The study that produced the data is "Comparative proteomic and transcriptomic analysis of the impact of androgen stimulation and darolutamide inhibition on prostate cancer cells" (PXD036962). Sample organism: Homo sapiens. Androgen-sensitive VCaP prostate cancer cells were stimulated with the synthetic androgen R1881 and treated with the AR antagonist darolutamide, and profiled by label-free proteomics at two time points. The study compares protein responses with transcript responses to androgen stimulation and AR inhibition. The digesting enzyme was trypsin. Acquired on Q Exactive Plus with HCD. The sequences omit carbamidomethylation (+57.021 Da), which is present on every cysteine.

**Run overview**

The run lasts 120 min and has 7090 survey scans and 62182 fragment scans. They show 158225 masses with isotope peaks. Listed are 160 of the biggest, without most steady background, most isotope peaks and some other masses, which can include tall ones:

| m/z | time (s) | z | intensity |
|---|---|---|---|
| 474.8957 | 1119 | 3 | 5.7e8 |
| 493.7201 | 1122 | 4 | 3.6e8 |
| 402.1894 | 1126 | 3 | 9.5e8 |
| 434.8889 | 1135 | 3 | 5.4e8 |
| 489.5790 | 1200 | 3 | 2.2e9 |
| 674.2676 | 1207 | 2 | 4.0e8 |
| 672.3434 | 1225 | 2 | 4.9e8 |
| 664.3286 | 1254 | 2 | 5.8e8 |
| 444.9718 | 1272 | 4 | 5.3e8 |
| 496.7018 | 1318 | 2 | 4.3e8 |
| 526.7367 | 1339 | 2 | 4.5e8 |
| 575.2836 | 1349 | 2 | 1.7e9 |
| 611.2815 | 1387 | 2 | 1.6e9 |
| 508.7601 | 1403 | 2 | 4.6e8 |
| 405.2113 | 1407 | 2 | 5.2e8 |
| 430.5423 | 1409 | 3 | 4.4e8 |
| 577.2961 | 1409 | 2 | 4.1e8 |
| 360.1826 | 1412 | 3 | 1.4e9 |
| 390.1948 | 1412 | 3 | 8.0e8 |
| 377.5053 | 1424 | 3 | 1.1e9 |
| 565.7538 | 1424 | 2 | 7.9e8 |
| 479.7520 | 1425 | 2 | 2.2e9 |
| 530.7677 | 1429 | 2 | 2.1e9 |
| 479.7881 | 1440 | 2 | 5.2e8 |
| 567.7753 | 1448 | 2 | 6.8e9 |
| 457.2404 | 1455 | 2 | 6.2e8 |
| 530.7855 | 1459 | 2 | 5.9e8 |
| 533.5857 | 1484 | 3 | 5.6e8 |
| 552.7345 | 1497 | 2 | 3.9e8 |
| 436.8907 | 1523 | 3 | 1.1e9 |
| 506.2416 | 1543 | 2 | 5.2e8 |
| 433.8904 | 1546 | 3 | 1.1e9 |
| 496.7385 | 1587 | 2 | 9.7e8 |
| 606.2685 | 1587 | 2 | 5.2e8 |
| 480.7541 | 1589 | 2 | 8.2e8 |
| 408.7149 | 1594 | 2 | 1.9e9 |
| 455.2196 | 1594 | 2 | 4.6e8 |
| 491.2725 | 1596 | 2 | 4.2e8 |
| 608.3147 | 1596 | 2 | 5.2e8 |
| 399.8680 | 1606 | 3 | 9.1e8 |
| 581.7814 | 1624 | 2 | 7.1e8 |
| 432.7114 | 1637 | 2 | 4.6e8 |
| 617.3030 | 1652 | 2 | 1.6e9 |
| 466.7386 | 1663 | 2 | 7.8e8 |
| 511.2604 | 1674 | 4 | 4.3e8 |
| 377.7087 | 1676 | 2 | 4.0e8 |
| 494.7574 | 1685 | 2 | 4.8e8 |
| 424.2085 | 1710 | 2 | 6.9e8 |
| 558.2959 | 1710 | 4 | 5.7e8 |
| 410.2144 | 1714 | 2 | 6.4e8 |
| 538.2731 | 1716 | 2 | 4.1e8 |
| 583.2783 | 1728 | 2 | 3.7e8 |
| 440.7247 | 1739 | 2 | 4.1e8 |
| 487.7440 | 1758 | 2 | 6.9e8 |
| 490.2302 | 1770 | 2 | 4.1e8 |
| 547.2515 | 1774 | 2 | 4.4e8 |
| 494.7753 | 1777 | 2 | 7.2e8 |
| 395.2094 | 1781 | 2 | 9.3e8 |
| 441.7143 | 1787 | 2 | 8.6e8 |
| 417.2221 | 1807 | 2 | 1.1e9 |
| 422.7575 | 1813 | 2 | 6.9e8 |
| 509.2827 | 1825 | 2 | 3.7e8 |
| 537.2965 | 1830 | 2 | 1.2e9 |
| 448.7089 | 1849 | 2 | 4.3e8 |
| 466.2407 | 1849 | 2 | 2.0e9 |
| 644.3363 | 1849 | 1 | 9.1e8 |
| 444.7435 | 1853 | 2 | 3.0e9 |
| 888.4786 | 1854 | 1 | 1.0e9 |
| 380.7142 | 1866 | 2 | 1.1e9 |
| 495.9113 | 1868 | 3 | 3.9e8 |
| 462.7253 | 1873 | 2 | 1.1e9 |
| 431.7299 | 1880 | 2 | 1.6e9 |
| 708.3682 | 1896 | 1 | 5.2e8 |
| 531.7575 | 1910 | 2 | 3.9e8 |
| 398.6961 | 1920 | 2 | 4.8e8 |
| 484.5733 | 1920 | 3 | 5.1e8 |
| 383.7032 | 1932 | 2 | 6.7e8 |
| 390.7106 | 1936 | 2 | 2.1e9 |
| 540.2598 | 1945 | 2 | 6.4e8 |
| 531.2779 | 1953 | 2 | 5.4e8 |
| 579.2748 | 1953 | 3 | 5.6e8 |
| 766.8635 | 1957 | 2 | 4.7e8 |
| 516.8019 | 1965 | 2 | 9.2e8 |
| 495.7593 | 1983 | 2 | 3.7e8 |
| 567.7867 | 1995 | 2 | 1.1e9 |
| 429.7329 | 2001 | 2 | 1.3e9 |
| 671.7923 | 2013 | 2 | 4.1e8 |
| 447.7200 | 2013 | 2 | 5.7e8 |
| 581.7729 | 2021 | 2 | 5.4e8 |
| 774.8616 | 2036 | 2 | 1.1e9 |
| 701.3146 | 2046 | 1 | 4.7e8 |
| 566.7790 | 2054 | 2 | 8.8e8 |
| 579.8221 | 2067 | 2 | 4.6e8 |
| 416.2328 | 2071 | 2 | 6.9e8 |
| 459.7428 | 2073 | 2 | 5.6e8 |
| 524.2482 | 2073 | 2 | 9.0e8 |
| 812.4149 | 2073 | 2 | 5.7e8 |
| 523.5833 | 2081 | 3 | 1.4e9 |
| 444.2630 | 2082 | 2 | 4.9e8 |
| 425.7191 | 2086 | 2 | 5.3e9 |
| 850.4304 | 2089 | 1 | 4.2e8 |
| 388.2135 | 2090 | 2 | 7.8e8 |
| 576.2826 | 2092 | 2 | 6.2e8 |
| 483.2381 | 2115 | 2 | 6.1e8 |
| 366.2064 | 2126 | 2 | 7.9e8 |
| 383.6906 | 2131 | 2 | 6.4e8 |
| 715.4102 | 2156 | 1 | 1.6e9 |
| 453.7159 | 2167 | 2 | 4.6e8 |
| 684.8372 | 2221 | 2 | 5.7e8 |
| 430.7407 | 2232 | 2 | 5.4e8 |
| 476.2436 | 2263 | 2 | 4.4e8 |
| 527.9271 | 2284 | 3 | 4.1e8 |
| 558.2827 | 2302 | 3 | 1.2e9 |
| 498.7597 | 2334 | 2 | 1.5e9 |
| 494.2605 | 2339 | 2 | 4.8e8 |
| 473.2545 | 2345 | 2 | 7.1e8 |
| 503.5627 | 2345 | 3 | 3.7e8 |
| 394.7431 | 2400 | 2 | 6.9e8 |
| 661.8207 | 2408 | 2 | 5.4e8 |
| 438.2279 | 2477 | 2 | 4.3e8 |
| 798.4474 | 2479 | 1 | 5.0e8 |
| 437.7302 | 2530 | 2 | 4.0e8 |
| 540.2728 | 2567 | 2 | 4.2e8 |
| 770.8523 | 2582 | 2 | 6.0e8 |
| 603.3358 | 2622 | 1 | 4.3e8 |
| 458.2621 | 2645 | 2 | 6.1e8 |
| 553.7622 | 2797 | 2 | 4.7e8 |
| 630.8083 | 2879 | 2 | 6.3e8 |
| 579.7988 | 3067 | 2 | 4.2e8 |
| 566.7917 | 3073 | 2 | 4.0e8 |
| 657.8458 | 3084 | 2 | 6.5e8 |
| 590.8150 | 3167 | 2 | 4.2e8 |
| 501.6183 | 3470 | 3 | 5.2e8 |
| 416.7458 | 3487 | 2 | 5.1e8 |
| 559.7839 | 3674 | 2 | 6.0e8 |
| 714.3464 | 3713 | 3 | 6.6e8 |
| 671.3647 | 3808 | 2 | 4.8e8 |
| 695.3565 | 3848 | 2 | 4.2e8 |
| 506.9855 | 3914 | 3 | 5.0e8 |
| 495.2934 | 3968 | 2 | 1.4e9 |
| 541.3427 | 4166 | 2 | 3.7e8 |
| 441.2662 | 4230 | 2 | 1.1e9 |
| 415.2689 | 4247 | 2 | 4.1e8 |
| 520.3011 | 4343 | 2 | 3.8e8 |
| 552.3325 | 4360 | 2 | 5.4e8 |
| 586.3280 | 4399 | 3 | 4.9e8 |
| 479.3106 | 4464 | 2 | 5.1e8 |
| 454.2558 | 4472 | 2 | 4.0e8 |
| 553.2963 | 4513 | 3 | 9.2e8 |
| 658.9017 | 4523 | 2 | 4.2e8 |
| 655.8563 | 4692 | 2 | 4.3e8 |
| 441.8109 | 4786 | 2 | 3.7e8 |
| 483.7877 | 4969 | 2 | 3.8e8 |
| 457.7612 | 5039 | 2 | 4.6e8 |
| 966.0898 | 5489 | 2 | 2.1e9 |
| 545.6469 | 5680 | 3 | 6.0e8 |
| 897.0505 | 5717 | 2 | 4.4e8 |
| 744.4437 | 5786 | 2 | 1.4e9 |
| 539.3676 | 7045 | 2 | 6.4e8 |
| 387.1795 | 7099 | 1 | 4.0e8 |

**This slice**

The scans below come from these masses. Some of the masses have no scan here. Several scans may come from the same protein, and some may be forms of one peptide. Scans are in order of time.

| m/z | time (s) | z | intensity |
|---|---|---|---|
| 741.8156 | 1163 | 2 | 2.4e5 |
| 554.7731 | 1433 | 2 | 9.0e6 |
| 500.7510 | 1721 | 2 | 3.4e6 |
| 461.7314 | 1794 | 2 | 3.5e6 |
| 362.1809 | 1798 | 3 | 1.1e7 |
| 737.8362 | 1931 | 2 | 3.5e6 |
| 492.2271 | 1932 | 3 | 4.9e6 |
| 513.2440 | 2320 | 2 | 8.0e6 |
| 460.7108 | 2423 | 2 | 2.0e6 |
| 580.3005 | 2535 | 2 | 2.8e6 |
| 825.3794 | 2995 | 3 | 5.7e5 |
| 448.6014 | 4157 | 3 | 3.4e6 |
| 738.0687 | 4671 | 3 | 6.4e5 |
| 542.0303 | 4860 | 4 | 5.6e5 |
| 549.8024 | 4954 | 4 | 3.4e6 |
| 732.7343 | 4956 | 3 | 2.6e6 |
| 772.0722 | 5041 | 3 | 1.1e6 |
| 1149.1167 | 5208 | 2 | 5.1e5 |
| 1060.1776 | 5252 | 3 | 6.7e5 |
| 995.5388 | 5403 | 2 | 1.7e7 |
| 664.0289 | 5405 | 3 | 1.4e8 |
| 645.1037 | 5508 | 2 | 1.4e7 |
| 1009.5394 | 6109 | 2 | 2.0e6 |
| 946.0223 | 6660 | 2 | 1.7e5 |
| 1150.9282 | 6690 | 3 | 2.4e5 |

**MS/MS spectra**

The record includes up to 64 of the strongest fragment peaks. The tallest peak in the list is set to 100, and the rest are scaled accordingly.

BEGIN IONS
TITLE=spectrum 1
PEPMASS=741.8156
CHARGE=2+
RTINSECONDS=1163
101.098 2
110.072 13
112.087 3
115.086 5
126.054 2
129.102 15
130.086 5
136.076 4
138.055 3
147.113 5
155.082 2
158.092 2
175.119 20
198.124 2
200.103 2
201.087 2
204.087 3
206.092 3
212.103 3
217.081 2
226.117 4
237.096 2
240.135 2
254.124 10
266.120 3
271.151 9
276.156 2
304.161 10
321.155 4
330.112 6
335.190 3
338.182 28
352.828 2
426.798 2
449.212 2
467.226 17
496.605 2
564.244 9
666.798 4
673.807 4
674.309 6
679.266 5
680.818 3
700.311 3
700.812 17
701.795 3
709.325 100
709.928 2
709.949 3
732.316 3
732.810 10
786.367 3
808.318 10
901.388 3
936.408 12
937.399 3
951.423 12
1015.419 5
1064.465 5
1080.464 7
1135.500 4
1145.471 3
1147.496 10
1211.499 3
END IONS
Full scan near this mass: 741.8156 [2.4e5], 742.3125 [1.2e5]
Top candidate: EAM(+15.99)AQKEDMEER
Probability: 0.99
Other contenders: n/a
Source protein: Liprin-alpha-1 (PPFIA1, Q13136) (or a close relative)
Explained peaks: 112.087 is immonium R-NH3; 158.092 is y1-NH3; 175.119 is y1; 201.087 is b2; 304.161 is y2; 330.112 is b3-H2O; 564.244 is y4; 679.266 is y5; 732.810 is prec-H2O 2+; 808.318 is y6; 936.408 is y7; 1064.465 is y8; 1135.500 is y9

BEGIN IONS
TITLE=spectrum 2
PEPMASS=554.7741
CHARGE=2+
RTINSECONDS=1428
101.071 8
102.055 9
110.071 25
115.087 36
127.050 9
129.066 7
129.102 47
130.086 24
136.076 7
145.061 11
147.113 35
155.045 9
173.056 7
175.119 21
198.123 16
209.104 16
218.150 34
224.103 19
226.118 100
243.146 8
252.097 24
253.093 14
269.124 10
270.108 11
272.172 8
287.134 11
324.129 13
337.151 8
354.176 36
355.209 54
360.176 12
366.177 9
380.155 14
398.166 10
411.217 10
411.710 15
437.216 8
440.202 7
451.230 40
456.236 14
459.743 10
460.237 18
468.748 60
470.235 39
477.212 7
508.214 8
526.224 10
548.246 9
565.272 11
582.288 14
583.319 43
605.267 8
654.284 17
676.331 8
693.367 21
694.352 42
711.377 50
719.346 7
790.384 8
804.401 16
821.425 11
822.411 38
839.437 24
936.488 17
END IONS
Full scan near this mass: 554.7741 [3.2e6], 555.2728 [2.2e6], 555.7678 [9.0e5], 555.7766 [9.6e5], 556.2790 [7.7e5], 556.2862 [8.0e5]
Top candidate: (+27.99)-GSPQQIDHAK
Probability: 0.85
Other contenders: n/a
Source protein: Far upstream element-binding protein 2 (KHSRP, Q92945)
Explained peaks: 101.071 is immonium Q; 110.071 is immonium H; 129.102 is y1-H2O; 130.086 is y1-NH3; 145.061 is a2; 147.113 is y1; 155.045 is b2-H2O; 173.056 is b2; 198.123 is int. PQ-CO; 209.104 is int. HA; 218.150 is y2; 226.118 is int. PQ; 252.097 is b3-H2O; 253.093 is int. DH; 270.108 is b3; 324.129 is int. DHA; 354.176 is int. PQQ; 355.209 is y3; 366.177 is int. IDH; 380.155 is b4-H2O; 398.166 is b4; 411.217 is y7-H2O 2+; 411.710 is y7-NH3 2+; 437.216 is int. IDHA; 459.743 is y8-H2O 2+; 460.237 is y8-NH3 2+; 468.748 is y8 2+; 470.235 is y4; 508.214 is b5-H2O; 526.224 is b5; 582.288 is int. PQQID; 583.319 is y5; 693.367 is y6-H2O; 694.352 is y6-NH3; 711.377 is y6; 719.346 is int. PQQIDH; 821.425 is y7-H2O; 822.411 is y7-NH3; 839.437 is y7; 936.488 is y8

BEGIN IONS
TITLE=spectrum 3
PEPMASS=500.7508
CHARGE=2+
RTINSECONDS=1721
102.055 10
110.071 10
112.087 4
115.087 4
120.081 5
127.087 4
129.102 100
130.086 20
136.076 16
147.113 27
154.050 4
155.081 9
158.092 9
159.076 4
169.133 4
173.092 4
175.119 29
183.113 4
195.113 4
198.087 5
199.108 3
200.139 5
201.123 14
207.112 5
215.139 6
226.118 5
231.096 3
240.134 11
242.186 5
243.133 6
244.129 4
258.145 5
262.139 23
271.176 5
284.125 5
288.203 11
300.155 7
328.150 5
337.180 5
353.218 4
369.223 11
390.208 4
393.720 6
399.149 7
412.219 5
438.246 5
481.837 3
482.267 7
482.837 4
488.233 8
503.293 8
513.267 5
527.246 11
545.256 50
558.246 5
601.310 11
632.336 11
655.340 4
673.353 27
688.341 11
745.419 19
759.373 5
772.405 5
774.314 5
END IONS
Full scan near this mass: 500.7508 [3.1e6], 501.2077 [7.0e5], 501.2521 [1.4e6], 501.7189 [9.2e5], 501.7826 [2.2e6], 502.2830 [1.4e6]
Top candidate: (+27.99)-ADIKGPEDK
Probability: 0.90
Other contenders: n/a
Source protein: ATP synthase F(1) complex subunit gamma, mitochondrial (ATP5F1C, P36542)
Explained peaks: 102.055 is immonium E; 129.102 is y1-H2O; 130.086 is y1-NH3; 147.113 is y1; 244.129 is y2-H2O; 262.139 is y2; 284.125 is int. GPE; 300.155 is a3; 328.150 is b3; 337.180 is y6 2+; 393.720 is y7 2+; 399.149 is int. GPED; 412.219 is int. KGPE; 488.233 is y4; 513.267 is b5; 527.246 is y5-H2O; 545.256 is y5; 655.340 is y6-H2O; 673.353 is y6

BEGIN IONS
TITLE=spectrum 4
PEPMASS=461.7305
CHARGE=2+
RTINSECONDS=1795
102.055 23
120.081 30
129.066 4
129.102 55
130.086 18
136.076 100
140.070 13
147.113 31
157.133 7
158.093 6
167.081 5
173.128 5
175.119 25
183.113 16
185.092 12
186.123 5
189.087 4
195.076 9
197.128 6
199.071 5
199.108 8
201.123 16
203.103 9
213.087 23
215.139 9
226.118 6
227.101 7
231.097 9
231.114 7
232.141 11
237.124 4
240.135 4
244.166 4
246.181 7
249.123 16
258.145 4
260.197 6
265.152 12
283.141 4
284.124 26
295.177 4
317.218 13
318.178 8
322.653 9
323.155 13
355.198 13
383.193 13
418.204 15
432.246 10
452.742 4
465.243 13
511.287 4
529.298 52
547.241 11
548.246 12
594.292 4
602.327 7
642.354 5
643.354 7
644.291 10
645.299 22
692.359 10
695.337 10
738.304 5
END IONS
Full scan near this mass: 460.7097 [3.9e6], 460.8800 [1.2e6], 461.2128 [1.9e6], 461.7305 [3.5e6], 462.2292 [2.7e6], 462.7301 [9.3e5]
Top candidate: ETYPDAVK
Probability: 0.99
Other contenders: n/a
Source protein: Non-structural maintenance of chromosomes element 1 homolog (NSMCE1, Q8WV22)
Explained peaks: 102.055 is a1; 129.102 is y1-H2O; 130.086 is y1-NH3; 136.076 is immonium Y; 147.113 is y1; 203.103 is a2; 213.087 is b2-H2O; 231.097 is b2; 246.181 is y2; 265.152 is y5 2+; 284.124 is int. PDA; 317.218 is y3; 383.193 is int. PDAV; 432.246 is y4; 511.287 is y5-H2O; 529.298 is y5; 692.359 is y6
Looks chimeric with: EVTEFGNK [z=2] - 318.178 is y3; 465.243 is y4; 594.292 is y5; 695.337 is y6

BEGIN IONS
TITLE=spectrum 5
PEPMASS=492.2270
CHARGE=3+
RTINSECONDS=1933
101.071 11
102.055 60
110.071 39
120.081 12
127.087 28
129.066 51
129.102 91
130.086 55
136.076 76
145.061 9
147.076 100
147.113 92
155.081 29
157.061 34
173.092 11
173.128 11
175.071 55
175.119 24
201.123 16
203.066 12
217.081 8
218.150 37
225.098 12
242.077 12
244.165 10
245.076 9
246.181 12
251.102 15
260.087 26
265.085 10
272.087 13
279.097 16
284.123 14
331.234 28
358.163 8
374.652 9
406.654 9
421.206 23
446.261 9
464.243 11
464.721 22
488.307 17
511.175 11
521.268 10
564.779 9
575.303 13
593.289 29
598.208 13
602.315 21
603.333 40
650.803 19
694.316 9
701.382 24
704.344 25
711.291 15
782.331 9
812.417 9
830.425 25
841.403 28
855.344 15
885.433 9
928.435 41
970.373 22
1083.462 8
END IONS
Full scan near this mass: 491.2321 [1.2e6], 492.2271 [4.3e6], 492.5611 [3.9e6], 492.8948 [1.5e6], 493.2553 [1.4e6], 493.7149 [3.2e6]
Top candidate: SSDGSLSHEEDLAK
Probability: 0.99
Other contenders: n/a
Source protein: Liprin-alpha-1 (PPFIA1, Q13136)
Explained peaks: 102.055 is immonium E; 110.071 is immonium H; 129.102 is y1-H2O; 130.086 is y1-NH3; 145.061 is int. GS; 147.076 is a2; 147.113 is y1; 157.061 is b2-H2O; 175.071 is b2; 201.123 is y2-NH3; 203.066 is int. SD; 217.081 is int. ED-CO; 218.150 is y2; 225.098 is int. SH; 242.077 is int. SDG-H2O; 245.076 is int. ED; 260.087 is int. SDG; 272.087 is b3-H2O; 331.234 is y3; 358.163 is int. EDL; 421.206 is y7 2+; 446.261 is y4; 464.721 is y8 2+; 511.175 is int. HEED; 521.268 is y9 2+; 564.779 is y10 2+; 575.303 is y5; 593.289 is y11 2+; 650.803 is y12 2+; 694.316 is y13 2+; 704.344 is y6; 841.403 is y7; 928.435 is y8

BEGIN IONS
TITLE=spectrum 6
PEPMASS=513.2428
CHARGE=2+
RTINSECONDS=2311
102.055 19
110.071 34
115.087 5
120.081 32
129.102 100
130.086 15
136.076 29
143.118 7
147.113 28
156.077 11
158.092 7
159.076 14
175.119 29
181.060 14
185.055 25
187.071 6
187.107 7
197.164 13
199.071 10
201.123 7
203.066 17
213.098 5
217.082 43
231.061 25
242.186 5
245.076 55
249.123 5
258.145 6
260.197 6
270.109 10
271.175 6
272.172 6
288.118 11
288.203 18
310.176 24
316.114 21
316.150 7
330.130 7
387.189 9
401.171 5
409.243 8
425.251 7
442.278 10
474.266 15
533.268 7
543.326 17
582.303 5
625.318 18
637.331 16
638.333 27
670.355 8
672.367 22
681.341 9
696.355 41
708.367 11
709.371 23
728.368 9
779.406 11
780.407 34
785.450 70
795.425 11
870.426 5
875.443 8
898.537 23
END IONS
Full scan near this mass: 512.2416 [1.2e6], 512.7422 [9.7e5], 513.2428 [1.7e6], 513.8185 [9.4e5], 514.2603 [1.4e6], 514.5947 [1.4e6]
Top candidate: DDVASEVYK
Probability: 0.99
Other contenders: n/a
Source protein: GPI-anchor transamidase component PIGS (PIGS, Q96S52)
Explained peaks: 102.055 is immonium E; 129.102 is y1-H2O; 130.086 is y1-NH3; 136.076 is immonium Y; 147.113 is y1; 203.066 is a2; 231.061 is b2; 258.145 is int. VAS; 270.109 is int. ASE-H2O; 288.118 is int. ASE; 310.176 is y2; 316.150 is int. SEV; 330.130 is b3; 387.189 is int. VASE; 401.171 is b4; 409.243 is y3; 625.318 is y5; 696.355 is y6; 795.425 is y7

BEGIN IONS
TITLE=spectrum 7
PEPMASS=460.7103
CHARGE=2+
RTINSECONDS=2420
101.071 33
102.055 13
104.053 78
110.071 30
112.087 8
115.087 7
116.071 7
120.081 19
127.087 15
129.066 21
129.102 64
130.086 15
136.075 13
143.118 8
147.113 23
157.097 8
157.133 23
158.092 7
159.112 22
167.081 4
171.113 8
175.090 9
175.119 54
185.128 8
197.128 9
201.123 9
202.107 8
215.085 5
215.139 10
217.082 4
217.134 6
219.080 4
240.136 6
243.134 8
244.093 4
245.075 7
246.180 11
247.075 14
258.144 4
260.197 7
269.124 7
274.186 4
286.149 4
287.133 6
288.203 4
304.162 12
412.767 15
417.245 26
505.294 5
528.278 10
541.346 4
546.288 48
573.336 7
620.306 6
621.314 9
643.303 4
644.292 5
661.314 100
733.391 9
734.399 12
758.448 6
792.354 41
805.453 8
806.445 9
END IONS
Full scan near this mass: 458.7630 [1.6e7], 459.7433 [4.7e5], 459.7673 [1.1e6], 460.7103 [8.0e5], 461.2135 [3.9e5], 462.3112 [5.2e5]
Top candidate: GAMDELER
Probability: 0.99
Other contenders: n/a
Source protein: Mothers against decapentaplegic homolog 9 (SMAD9, O15198)
Explained peaks: 101.071 is a2; 102.055 is immonium E; 104.053 is immonium M; 112.087 is immonium R-NH3; 129.066 is b2; 158.092 is y1-NH3; 175.119 is y1; 215.139 is int. EL-CO; 217.082 is int. DE-CO; 219.080 is int. MD-CO; 243.134 is int. EL; 245.075 is int. DE; 247.075 is int. MD; 286.149 is y2-H2O; 287.133 is y2-NH3; 304.162 is y2; 417.245 is y3; 528.278 is y4-H2O; 546.288 is y4; 643.303 is y5-H2O; 644.292 is y5-NH3; 661.314 is y5; 792.354 is y6

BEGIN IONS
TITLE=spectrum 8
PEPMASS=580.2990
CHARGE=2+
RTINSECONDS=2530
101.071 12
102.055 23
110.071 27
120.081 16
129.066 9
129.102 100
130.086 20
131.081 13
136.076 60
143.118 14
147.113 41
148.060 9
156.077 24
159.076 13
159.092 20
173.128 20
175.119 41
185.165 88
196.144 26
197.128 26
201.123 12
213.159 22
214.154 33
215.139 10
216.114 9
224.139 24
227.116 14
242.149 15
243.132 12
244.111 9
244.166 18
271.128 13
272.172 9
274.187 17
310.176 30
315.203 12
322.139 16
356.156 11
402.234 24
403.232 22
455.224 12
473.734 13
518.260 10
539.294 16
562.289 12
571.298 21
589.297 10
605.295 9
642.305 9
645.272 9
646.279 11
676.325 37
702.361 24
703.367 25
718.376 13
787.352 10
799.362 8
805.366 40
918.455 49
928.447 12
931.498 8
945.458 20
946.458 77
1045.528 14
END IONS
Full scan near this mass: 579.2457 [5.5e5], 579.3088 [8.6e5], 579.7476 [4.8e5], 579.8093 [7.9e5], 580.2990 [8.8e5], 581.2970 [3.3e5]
Top candidate: QLIESADEVR
Probability: 0.90
Other contenders: n/a
Source protein: Transcription initiation factor TFIID subunit 1 (TAF1, P21675)
Explained peaks: 101.071 is a1; 102.055 is immonium E; 175.119 is y1; 214.154 is a2; 224.139 is b2-H2O; 242.149 is b2; 274.187 is y2; 403.232 is y3; 518.260 is y4; 571.298 is b5; 589.297 is y5; 676.325 is y6; 787.352 is y7-H2O; 805.366 is y7; 918.455 is y8

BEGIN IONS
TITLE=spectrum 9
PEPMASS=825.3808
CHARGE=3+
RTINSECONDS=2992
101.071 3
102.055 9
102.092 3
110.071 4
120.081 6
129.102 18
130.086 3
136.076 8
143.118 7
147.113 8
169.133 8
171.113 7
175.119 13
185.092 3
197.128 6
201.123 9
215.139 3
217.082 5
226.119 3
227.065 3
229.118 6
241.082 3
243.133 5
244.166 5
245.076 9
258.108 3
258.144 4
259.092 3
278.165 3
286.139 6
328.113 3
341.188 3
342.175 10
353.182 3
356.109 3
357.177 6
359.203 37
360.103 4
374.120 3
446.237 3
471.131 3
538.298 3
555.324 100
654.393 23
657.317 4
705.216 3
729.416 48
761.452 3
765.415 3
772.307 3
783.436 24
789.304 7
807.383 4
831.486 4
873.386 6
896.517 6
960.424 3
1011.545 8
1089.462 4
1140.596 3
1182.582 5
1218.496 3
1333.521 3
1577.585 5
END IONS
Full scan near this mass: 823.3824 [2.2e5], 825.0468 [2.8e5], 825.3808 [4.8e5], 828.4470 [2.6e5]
Top candidate: VADAKGDSESEEDEDLEVPVPSR via the M+1 peak
Probability: 0.99
Other contenders: n/a
Source protein: cAMP-dependent protein kinase type II-alpha regulatory subunit (PRKAR2A, P13861)
Explained peaks: 102.055 is immonium E; 143.118 is a2; 169.133 is int. VP-CO; 171.113 is b2; 175.119 is y1; 185.092 is int. PS; 197.128 is int. VP; 201.123 is int. DL-CO; 215.139 is int. LE-CO; 217.082 is int. SE; 227.065 is int. ED-H2O; 229.118 is int. DL; 241.082 is int. EE-H2O; 243.133 is int. LE; 245.076 is int. ED; 258.108 is int. ADA; 258.144 is a3; 259.092 is int. EE; 278.165 is y5 2+; 286.139 is b3; 341.188 is y3-H2O; 342.175 is y3-NH3; 356.109 is int. EED-H2O; 357.177 is b4; 359.203 is y3; 360.103 is int. DED; 374.120 is int. EED; 538.298 is y5-NH3; 555.324 is y5; 654.393 is y6; 657.317 is b7; 765.415 is y7-H2O; 783.436 is y7; 789.304 is b15 2+; 873.386 is b9; 896.517 is y8; 960.424 is b10; 1011.545 is y9; 1089.462 is b11; 1140.596 is y10; 1218.496 is b12; 1333.521 is b13; 1577.585 is b15

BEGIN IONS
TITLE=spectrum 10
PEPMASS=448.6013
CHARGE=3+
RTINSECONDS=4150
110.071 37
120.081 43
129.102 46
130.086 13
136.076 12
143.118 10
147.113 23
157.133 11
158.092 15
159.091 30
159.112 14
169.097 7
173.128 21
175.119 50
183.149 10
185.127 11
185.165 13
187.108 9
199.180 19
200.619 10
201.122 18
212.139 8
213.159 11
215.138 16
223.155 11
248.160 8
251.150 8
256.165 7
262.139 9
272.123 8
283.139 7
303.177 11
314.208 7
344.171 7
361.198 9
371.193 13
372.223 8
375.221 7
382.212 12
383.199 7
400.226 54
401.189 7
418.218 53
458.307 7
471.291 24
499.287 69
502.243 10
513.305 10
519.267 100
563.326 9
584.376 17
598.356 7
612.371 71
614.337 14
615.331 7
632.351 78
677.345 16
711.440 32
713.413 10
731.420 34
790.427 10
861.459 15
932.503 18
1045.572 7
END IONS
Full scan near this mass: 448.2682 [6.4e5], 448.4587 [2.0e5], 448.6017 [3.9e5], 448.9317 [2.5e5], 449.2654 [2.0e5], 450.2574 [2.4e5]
Top candidate: KGDVVIVLTGWR via the M+1 peak
Probability: 0.90
Other contenders: n/a
Explained peaks: 158.092 is y1-NH3; 159.091 is immonium W; 169.097 is b2-NH3; 175.119 is y1; 185.165 is int. VI-CO; 213.159 is int. VI; 215.138 is int. LT; 272.123 is int. GDV; 283.139 is b3-H2O; 314.208 is int. VLT; 344.171 is y2-NH3; 361.198 is y2; 371.193 is int. GDVV; 382.212 is b4-H2O; 401.189 is y3-NH3; 418.218 is y3; 471.291 is a5; 499.287 is b5; 502.243 is y4-NH3; 513.305 is y9-NH3 2+; 519.267 is y4; 584.376 is a6; 612.371 is b6; 614.337 is y5-H2O; 632.351 is y5; 711.440 is b7; 713.413 is y6-H2O; 731.420 is y6

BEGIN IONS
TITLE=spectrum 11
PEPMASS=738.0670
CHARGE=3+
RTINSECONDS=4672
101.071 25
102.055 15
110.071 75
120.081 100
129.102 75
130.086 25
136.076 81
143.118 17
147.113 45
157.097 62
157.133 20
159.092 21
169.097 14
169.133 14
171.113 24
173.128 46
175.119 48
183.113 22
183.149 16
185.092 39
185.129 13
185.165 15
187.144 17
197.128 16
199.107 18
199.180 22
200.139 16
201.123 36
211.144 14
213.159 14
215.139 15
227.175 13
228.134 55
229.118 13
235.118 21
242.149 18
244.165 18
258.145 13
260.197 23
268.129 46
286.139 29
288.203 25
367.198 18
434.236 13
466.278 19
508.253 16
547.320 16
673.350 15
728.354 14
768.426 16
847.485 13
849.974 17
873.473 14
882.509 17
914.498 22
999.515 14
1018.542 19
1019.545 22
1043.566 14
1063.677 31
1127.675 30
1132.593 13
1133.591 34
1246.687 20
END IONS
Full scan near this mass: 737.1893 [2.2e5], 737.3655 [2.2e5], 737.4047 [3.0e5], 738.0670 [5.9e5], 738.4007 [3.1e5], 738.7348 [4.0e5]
Top candidate: SPTVEYISAHPHILFM(+15.99)LLK
Probability: 0.90
Other contenders: n/a
Source protein: Calcium-binding protein 39-like (CAB39L, Q9H9S4)
Explained peaks: 102.055 is immonium E; 110.071 is immonium H; 120.081 is immonium F; 129.102 is y1-H2O; 130.086 is y1-NH3; 136.076 is immonium Y; 147.113 is y1; 157.097 is a2; 185.092 is b2; 187.144 is y3 2+; 258.145 is a3; 260.197 is y2; 268.129 is b3-H2O; 286.139 is b3; 367.198 is b4-H2O; 849.974 is y14 2+; 914.498 is y15 2+; 1127.675 is y9

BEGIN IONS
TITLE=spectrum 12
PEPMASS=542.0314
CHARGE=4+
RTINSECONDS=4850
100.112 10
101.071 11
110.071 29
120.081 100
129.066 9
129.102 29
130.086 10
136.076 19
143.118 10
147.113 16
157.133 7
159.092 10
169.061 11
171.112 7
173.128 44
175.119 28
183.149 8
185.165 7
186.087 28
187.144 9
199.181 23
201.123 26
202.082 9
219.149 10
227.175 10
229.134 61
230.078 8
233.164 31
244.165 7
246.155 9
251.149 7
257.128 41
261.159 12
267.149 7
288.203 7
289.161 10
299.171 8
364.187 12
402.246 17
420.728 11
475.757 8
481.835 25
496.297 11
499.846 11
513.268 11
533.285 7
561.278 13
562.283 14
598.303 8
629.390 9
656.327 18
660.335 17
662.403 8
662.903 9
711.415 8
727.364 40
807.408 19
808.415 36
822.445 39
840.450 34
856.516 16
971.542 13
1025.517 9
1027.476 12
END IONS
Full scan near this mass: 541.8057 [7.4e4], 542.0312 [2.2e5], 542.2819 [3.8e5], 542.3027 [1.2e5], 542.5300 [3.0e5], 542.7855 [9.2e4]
Top candidate: SLLHM(+15.99)ISNDIGQLACLHAR
Probability: 0.99
Other contenders: n/a
Source protein: 4'-phosphopantetheine phosphatase (PANK4, Q9NVE7)
Explained peaks: 101.071 is immonium Q; 110.071 is immonium H; 173.128 is a2; 175.119 is y1; 201.123 is b2; 246.155 is y2; 299.171 is int. IGQ; 364.187 is y6 2+; 420.728 is y7 2+; 496.297 is y4; 513.268 is y9 2+; 598.303 is b5; 656.327 is y5; 727.364 is y6; 840.450 is y7; 1027.476 is b9

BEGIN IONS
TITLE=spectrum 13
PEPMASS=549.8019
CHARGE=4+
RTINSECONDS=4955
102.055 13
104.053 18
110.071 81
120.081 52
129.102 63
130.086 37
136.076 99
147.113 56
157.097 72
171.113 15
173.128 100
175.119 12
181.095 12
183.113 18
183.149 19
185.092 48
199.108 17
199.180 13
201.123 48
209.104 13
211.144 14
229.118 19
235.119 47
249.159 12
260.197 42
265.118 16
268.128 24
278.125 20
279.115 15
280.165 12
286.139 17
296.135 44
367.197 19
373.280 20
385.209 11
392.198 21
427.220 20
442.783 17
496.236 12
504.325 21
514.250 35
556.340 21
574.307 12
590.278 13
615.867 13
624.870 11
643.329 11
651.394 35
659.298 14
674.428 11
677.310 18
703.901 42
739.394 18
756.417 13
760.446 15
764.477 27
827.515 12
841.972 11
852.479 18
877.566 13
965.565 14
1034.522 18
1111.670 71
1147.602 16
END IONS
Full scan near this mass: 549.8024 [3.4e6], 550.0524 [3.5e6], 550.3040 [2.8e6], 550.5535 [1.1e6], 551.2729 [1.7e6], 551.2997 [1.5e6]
Relative to scan 11, the neutral mass is about 16.00 Da lighter. The peaks in common include that scan's b2, b3, y1 and y2. Shifted by that mass, divided by the ion's charge: that scan's y9 to 1111.670, y14 2+ to 841.972.
Top candidate: SPTVEYISAHPHILFMLLK
Probability: 0.99
Other contenders: n/a
Source protein: Calcium-binding protein 39-like (CAB39L, Q9H9S4)
Explained peaks: 102.055 is immonium E; 104.053 is immonium M; 110.071 is immonium H; 120.081 is immonium F; 129.102 is y1-H2O; 130.086 is y1-NH3; 136.076 is immonium Y; 147.113 is y1; 157.097 is a2; 171.113 is int. PT-CO; 173.128 is int. TV-CO; 181.095 is int. PT-H2O; 183.113 is int. TV-H2O; 185.092 is b2; 199.108 is int. PT; 201.123 is int. TV; 209.104 is int. AH; 229.118 is int. VE; 235.119 is int. HP; 260.197 is y2; 268.128 is b3-H2O; 278.125 is int. SAH-H2O; 279.115 is int. FM; 286.139 is b3; 296.135 is int. SAH; 367.197 is b4-H2O; 373.280 is y3; 385.209 is b4; 392.198 is int. LFM; 427.220 is int. PTVE; 496.236 is b5-H2O; 504.325 is y4; 514.250 is b5; 556.340 is y9 2+; 590.278 is int. PTVEY; 624.870 is y10 2+; 651.394 is y5; 659.298 is b6-H2O; 677.310 is b6; 703.901 is y12 2+; 739.394 is int. PHILFM; 760.446 is y13 2+; 764.477 is y6; 841.972 is y14 2+; 877.566 is y7; 1111.670 is y9

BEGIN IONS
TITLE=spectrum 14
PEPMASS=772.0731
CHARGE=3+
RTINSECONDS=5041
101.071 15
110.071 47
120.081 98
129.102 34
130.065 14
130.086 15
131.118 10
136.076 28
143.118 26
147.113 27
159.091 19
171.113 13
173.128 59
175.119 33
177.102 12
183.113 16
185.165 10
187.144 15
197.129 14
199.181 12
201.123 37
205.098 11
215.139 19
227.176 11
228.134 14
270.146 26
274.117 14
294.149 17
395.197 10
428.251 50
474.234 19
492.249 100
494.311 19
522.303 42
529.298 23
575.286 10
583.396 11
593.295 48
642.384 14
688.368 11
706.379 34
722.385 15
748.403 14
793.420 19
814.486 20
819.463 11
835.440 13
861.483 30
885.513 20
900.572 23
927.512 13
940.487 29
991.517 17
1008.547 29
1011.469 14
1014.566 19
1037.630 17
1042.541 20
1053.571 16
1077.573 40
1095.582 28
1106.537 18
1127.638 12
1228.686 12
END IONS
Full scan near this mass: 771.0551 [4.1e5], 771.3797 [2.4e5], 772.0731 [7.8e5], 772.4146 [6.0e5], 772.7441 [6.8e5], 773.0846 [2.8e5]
Top candidate: GITLHPELFSIDN(+0.98)GLLTPTM(+15.99)K
Probability: 0.95
Other contenders: n/a
Source protein: Long-chain-fatty-acid--CoA ligase 1 (ACSL1, P33121)
Explained peaks: 110.071 is immonium H; 120.081 is immonium F; 129.102 is y1-H2O; 130.086 is y1-NH3; 143.118 is a2; 147.113 is y1; 171.113 is b2; 173.128 is int. SI-CO; 183.113 is int. SI-H2O; 187.144 is int. IT-CO; 197.129 is int. IT-H2O; 199.181 is int. LL-CO; 201.123 is int. SI; 215.139 is int. IT; 227.176 is int. LL; 294.149 is y2; 395.197 is y3; 428.251 is y4-CH4SO; 474.234 is y4-H2O; 492.249 is y4; 494.311 is a5; 522.303 is b5; 529.298 is y5-CH4SO; 575.286 is y5-H2O; 593.295 is y5; 642.384 is y6-CH4SO; 688.368 is y6-H2O; 706.379 is y6; 748.403 is b7; 819.463 is y7; 861.483 is b8; 927.512 is y9-CH4SO; 991.517 is y9; 1008.547 is b9; 1042.541 is y10-CH4SO; 1077.573 is b10-H2O; 1095.582 is b10; 1106.537 is y10

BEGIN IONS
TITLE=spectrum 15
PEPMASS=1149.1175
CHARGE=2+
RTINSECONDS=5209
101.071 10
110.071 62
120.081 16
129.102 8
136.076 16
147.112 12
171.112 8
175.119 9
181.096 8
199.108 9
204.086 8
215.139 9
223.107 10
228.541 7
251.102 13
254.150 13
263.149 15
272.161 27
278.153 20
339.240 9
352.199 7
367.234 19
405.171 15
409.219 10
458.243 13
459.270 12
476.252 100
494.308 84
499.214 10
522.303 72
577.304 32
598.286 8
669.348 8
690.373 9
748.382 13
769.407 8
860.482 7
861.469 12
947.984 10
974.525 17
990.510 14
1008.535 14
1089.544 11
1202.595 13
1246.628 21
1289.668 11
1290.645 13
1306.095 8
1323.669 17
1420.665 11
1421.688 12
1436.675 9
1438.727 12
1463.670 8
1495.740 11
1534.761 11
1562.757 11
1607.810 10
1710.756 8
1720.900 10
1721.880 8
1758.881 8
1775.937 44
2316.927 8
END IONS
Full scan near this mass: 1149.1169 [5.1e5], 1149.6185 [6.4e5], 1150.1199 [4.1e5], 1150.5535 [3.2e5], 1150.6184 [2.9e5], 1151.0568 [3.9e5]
Relative to scan 14, the neutral mass is about 16.98 Da lighter. Recurring here: that scan's b2, b5, b8, b9 and y1. Shifted by that mass: scan 14's y9 to 974.525, y10 to 1089.544.
Top candidate: GITLHPELFSIDNGLLTPTMK
Probability: 0.99
Other contenders: n/a
Source protein: Long-chain-fatty-acid--CoA ligase 1 (ACSL1, P33121)
Explained peaks: 110.071 is immonium H; 120.081 is immonium F; 129.102 is y1-H2O; 147.112 is y1; 171.112 is b2; 181.096 is int. TP-H2O; 199.108 is int. TP; 215.139 is int. IT; 254.150 is b3-H2O; 272.161 is b3; 278.153 is y2; 367.234 is b4-H2O; 458.243 is y4-H2O; 476.252 is y4; 494.308 is a5; 522.303 is b5; 577.304 is y5; 690.373 is y6; 748.382 is b7; 860.482 is y8; 861.469 is b8; 947.984 is y17-H2O 2+; 974.525 is y9; 1008.535 is b9; 1089.544 is y10; 1289.668 is y12; 1323.669 is b12; 1607.810 is b15; 1720.900 is b16; 1758.881 is y16-NH3; 1775.937 is y16

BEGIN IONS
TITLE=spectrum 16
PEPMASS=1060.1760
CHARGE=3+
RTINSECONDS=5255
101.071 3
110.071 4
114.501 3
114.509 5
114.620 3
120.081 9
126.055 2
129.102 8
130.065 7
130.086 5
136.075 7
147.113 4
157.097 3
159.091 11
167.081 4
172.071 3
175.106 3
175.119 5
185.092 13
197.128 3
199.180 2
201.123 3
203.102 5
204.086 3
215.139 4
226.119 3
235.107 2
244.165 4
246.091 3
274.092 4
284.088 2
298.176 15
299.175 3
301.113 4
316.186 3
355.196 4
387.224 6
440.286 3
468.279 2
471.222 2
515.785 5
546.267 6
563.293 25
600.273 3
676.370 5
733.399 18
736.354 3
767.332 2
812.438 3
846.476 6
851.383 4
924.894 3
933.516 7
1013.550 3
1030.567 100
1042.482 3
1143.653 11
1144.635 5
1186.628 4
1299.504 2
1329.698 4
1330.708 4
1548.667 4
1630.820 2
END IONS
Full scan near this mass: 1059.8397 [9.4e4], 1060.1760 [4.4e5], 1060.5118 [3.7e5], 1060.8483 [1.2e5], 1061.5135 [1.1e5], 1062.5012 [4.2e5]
Top candidate: TTLAYGDM(+15.99)NHEWIGNEWLPSLGLPQYR via the M+1 peak
Probability: 0.85
Other contenders: TTLAYGDM(+15.99)NHEWIGN(+0.98)EWLPSLGLPQYR (confidence 0.10)
Source protein: Liprin-alpha-1 (PPFIA1, Q13136)
Explained peaks for the leading candidate: 101.071 is immonium Q; 110.071 is immonium H; 136.075 is immonium Y; 159.091 is immonium W; 172.071 is int. GN; 175.106 is a2; 175.119 is y1; 185.092 is b2-H2O; 197.128 is int. TL-H2O; 201.123 is int. SL; 203.102 is b2; 215.139 is int. TL; 226.119 is int. PQ; 235.107 is int. AY; 298.176 is b3-H2O; 301.113 is int. GNE; 316.186 is b3; 355.196 is int. PSLG; 387.224 is b4; 468.279 is int. PSLGL; 515.785 is y9 2+; 546.267 is y4-NH3; 563.293 is y4; 676.370 is y5; 733.399 is y6; 846.476 is y7; 924.894 is b16 2+; 933.516 is y8; 1013.550 is y9-NH3; 1030.567 is y9; 1143.653 is y10; 1548.667 is b13

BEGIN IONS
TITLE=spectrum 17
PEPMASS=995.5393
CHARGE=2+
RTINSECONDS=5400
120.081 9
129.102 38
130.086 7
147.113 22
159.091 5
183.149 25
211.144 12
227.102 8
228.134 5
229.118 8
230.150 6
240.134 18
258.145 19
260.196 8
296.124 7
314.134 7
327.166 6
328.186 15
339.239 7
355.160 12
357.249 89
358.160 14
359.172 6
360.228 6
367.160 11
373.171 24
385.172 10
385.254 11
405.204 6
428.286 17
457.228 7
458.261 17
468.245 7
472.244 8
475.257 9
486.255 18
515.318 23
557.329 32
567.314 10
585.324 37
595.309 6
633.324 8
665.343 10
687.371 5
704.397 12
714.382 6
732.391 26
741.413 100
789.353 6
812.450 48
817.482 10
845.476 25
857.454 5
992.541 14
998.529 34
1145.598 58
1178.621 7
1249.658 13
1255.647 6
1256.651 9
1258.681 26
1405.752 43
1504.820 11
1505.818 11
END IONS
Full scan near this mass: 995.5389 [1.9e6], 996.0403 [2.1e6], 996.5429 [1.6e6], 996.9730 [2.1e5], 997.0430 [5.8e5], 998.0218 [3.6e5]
Top candidate: KEDLVFIFWAPESAPLK
Probability: 0.99
Other contenders: n/a
Source protein: Cofilin-1 (CFL1, P23528) (or a close relative)
Explained peaks: 120.081 is immonium F; 129.102 is y1-H2O; 130.086 is y1-NH3; 147.113 is y1; 159.091 is immonium W; 183.149 is int. PL-CO; 211.144 is int. PL; 227.102 is int. PE; 229.118 is int. DL; 230.150 is a2; 240.134 is b2-H2O; 258.145 is b2; 260.196 is y2; 296.124 is int. PES-H2O; 314.134 is int. PES; 328.186 is int. DLV; 339.239 is y3-H2O; 355.160 is b3-H2O; 357.249 is y3; 358.160 is int. EDL; 360.228 is int. LVF; 373.171 is b3; 385.172 is int. APES; 428.286 is y4; 457.228 is int. EDLV; 458.261 is a4; 468.245 is b4-H2O; 475.257 is int. DLVF; 486.255 is b4; 515.318 is y5; 557.329 is a5; 567.314 is b5-H2O; 585.324 is b5; 595.309 is int. PESAPL; 665.343 is b11-NH3 2+; 704.397 is a6; 714.382 is b6-H2O; 732.391 is b6; 741.413 is y7; 812.450 is y8; 817.482 is a7; 845.476 is b7; 992.541 is b8; 998.529 is y9; 1145.598 is y10; 1178.621 is b9; 1249.658 is b10; 1258.681 is y11; 1405.752 is y12; 1504.820 is y13; 1505.818 is y13 M+1

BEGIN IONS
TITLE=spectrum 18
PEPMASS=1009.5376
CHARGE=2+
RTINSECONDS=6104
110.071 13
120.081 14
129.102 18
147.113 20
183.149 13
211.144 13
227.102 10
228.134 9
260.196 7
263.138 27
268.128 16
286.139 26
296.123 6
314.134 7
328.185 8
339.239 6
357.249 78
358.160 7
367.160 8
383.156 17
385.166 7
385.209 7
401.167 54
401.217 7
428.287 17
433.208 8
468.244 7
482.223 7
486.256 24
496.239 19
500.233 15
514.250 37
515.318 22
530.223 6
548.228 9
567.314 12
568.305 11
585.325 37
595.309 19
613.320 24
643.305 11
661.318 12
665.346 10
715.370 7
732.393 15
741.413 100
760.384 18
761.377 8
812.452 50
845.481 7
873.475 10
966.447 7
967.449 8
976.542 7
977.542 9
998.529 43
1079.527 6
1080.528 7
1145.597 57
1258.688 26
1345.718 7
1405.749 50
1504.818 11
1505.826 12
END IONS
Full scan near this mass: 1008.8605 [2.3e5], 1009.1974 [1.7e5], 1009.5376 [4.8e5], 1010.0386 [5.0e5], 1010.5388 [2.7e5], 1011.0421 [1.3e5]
Compared with scan 17, the neutral mass is about 28.00 Da heavier. Shared peaks include scan 17's y5, y7, y8, y9, y10, y11, y12 and y13. Shifted by that mass: scan 17's b2 to 286.139, b3 to 401.167, b4 to 514.250, b5 to 613.320, b6 to 760.384.
Top candidate: K(+27.99)EDLVFIFWAPESAPLK
Probability: 0.75
Other contenders: (+27.99)-KEDLVFIFWAPESAPLK (confidence 0.15)
Source protein: Cofilin-1 (CFL1, P23528) (or a close relative)
Explained peaks for the leading candidate: 120.081 is immonium F; 129.102 is a1; 147.113 is y1; 183.149 is int. PL-CO; 211.144 is int. PL; 227.102 is int. PE; 260.196 is y2; 268.128 is b2-H2O; 286.139 is b2; 296.123 is int. PES-H2O; 314.134 is int. PES; 328.185 is int. DLV; 339.239 is y3-H2O; 357.249 is y3; 358.160 is int. EDL; 383.156 is b3-H2O; 401.167 is b3; 428.287 is y4; 482.223 is int. PESAP; 486.256 is a4; 496.239 is b4-H2O; 514.250 is b4; 515.318 is y5; 585.325 is a5; 595.309 is b5-H2O; 613.320 is b5; 732.393 is a6; 741.413 is y7; 760.384 is b6; 812.452 is y8; 845.481 is a7; 873.475 is b7; 998.529 is y9; 1145.597 is y10; 1258.688 is y11; 1405.749 is y12; 1504.818 is y13; 1505.826 is y13 M+1

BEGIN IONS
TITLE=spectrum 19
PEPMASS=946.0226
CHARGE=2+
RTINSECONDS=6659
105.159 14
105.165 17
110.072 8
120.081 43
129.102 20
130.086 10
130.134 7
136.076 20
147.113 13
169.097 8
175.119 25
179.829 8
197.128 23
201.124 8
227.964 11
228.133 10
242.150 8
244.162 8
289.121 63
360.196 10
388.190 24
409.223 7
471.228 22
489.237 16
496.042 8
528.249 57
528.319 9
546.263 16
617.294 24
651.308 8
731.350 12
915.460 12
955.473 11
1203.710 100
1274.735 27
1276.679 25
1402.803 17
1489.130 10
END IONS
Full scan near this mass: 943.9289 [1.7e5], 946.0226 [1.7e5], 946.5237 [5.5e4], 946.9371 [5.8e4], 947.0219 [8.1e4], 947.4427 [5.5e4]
Top candidate: (+27.99)-LM(+15.99)VTGAAPVSATVLTFLR
Probability: 0.40
Other contenders: n/a
Source protein: Long-chain-fatty-acid--CoA ligase 1 (ACSL1, P33121), if the peptide is right
Explained peaks: 120.081 is immonium F; 169.097 is int. AP; 175.119 is y1; 197.128 is int. PV; 201.124 is int. VT; 289.121 is b2; 360.196 is a3; 388.190 is b3; 471.228 is b4-H2O; 489.237 is b4; 528.249 is b5-H2O; 546.263 is b5; 617.294 is b6; 1203.710 is y11; 1274.735 is y12; 1402.803 is y14

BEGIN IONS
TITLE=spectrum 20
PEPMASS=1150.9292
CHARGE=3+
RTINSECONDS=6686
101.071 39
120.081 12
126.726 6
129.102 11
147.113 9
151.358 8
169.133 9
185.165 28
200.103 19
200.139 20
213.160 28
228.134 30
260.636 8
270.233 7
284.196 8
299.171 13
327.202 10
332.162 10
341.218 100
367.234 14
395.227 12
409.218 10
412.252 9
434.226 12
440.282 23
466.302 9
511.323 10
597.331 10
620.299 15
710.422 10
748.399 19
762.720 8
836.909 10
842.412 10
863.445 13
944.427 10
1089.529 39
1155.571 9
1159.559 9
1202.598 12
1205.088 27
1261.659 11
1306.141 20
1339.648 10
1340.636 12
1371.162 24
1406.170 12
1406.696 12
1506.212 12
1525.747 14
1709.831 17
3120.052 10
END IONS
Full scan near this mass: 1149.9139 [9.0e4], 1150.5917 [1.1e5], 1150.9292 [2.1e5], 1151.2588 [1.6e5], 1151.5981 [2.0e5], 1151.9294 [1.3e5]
Top candidate: IVQVAQAMSLTEDVLAAALADHLPEDKWSAEK via the M+1 peak
Probability: 0.99
Other contenders: n/a
Source protein: GPI-anchor transamidase component PIGS (PIGS, Q96S52)
Explained peaks: 101.071 is immonium Q; 129.102 is y1-H2O; 147.113 is y1; 185.165 is a2; 200.103 is int. AQ; 200.139 is int. VQ-CO; 213.160 is b2; 228.134 is int. VQ; 284.196 is int. VLA; 299.171 is int. QVA; 327.202 is int. VQV; 332.162 is int. MSL; 341.218 is b3; 434.226 is y4; 440.282 is b4; 511.323 is b5; 620.299 is y5; 710.422 is b7; 748.399 is y6; 1089.529 is y9; 1202.598 is y10; 1205.088 is y22 2+; 1261.659 is y23 2+; 1339.648 is y11; 1406.170 is y26 2+; 1525.747 is y13; 1709.831 is y15

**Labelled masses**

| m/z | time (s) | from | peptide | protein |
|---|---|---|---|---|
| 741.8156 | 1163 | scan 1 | EAM(+15.99)AQKEDMEER | PPFIA1 (or a close relative) |
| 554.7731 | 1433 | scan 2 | (+27.99)-GSPQQIDHAK | KHSRP |
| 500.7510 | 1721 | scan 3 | (+27.99)-ADIKGPEDK | ATP5F1C |
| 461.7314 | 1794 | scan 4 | ETYPDAVK | NSMCE1 |
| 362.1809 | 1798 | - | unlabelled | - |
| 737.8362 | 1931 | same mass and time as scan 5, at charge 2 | SSDGSLSHEEDLAK | PPFIA1 |
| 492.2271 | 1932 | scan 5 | SSDGSLSHEEDLAK | PPFIA1 |
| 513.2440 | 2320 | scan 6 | DDVASEVYK | PIGS |
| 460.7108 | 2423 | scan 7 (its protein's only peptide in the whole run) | GAMDELER | SMAD9 (rests on one peptide) |
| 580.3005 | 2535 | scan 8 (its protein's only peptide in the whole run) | QLIESADEVR | TAF1 (rests on one peptide) |
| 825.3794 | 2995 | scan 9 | VADAKGDSESEEDEDLEVPVPSR via the M+1 peak | PRKAR2A |
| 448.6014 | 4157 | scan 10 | KGDVVIVLTGWR via the M+1 peak | - |
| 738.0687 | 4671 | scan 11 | SPTVEYISAHPHILFM(+15.99)LLK | CAB39L |
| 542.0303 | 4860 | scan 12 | SLLHM(+15.99)ISNDIGQLACLHAR | PANK4 |
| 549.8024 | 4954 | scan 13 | SPTVEYISAHPHILFMLLK | CAB39L |
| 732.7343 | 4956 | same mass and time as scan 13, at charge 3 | SPTVEYISAHPHILFMLLK | CAB39L |
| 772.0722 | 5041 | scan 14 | GITLHPELFSIDN(+0.98)GLLTPTM(+15.99)K | ACSL1 |
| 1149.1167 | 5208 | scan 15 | GITLHPELFSIDNGLLTPTMK | ACSL1 |
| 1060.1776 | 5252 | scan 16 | TTLAYGDM(+15.99)NHEWIGNEWLPSLGLPQYR via the M+1 peak | PPFIA1 |
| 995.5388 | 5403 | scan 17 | KEDLVFIFWAPESAPLK | CFL1 (or a close relative) |
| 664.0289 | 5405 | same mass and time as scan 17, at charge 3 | KEDLVFIFWAPESAPLK | CFL1 (or a close relative) |
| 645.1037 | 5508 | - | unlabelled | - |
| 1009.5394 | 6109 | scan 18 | K(+27.99)EDLVFIFWAPESAPLK (site uncertain) | CFL1 (or a close relative) |
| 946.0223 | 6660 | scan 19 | (+27.99)-LM(+15.99)VTGAAPVSATVLTFLR (only a guess) | ACSL1, if the peptide is right |
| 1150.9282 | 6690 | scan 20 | IVQVAQAMSLTEDVLAAALADHLPEDKWSAEK via the M+1 peak | PIGS |

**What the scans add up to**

- Scans 1, 5 and 16: 3 peptides of Liprin-alpha-1 (PPFIA1, Q13136). These scans cover residues 238-251, 310-321 and 955-981 of its 1202 residues. 1 of the peptides could also come from a close relative.
- Scans 6 and 20: 2 peptides of GPI-anchor transamidase component PIGS (PIGS, Q96S52). These scans cover residues 186-217 and 459-467 of its 555 residues.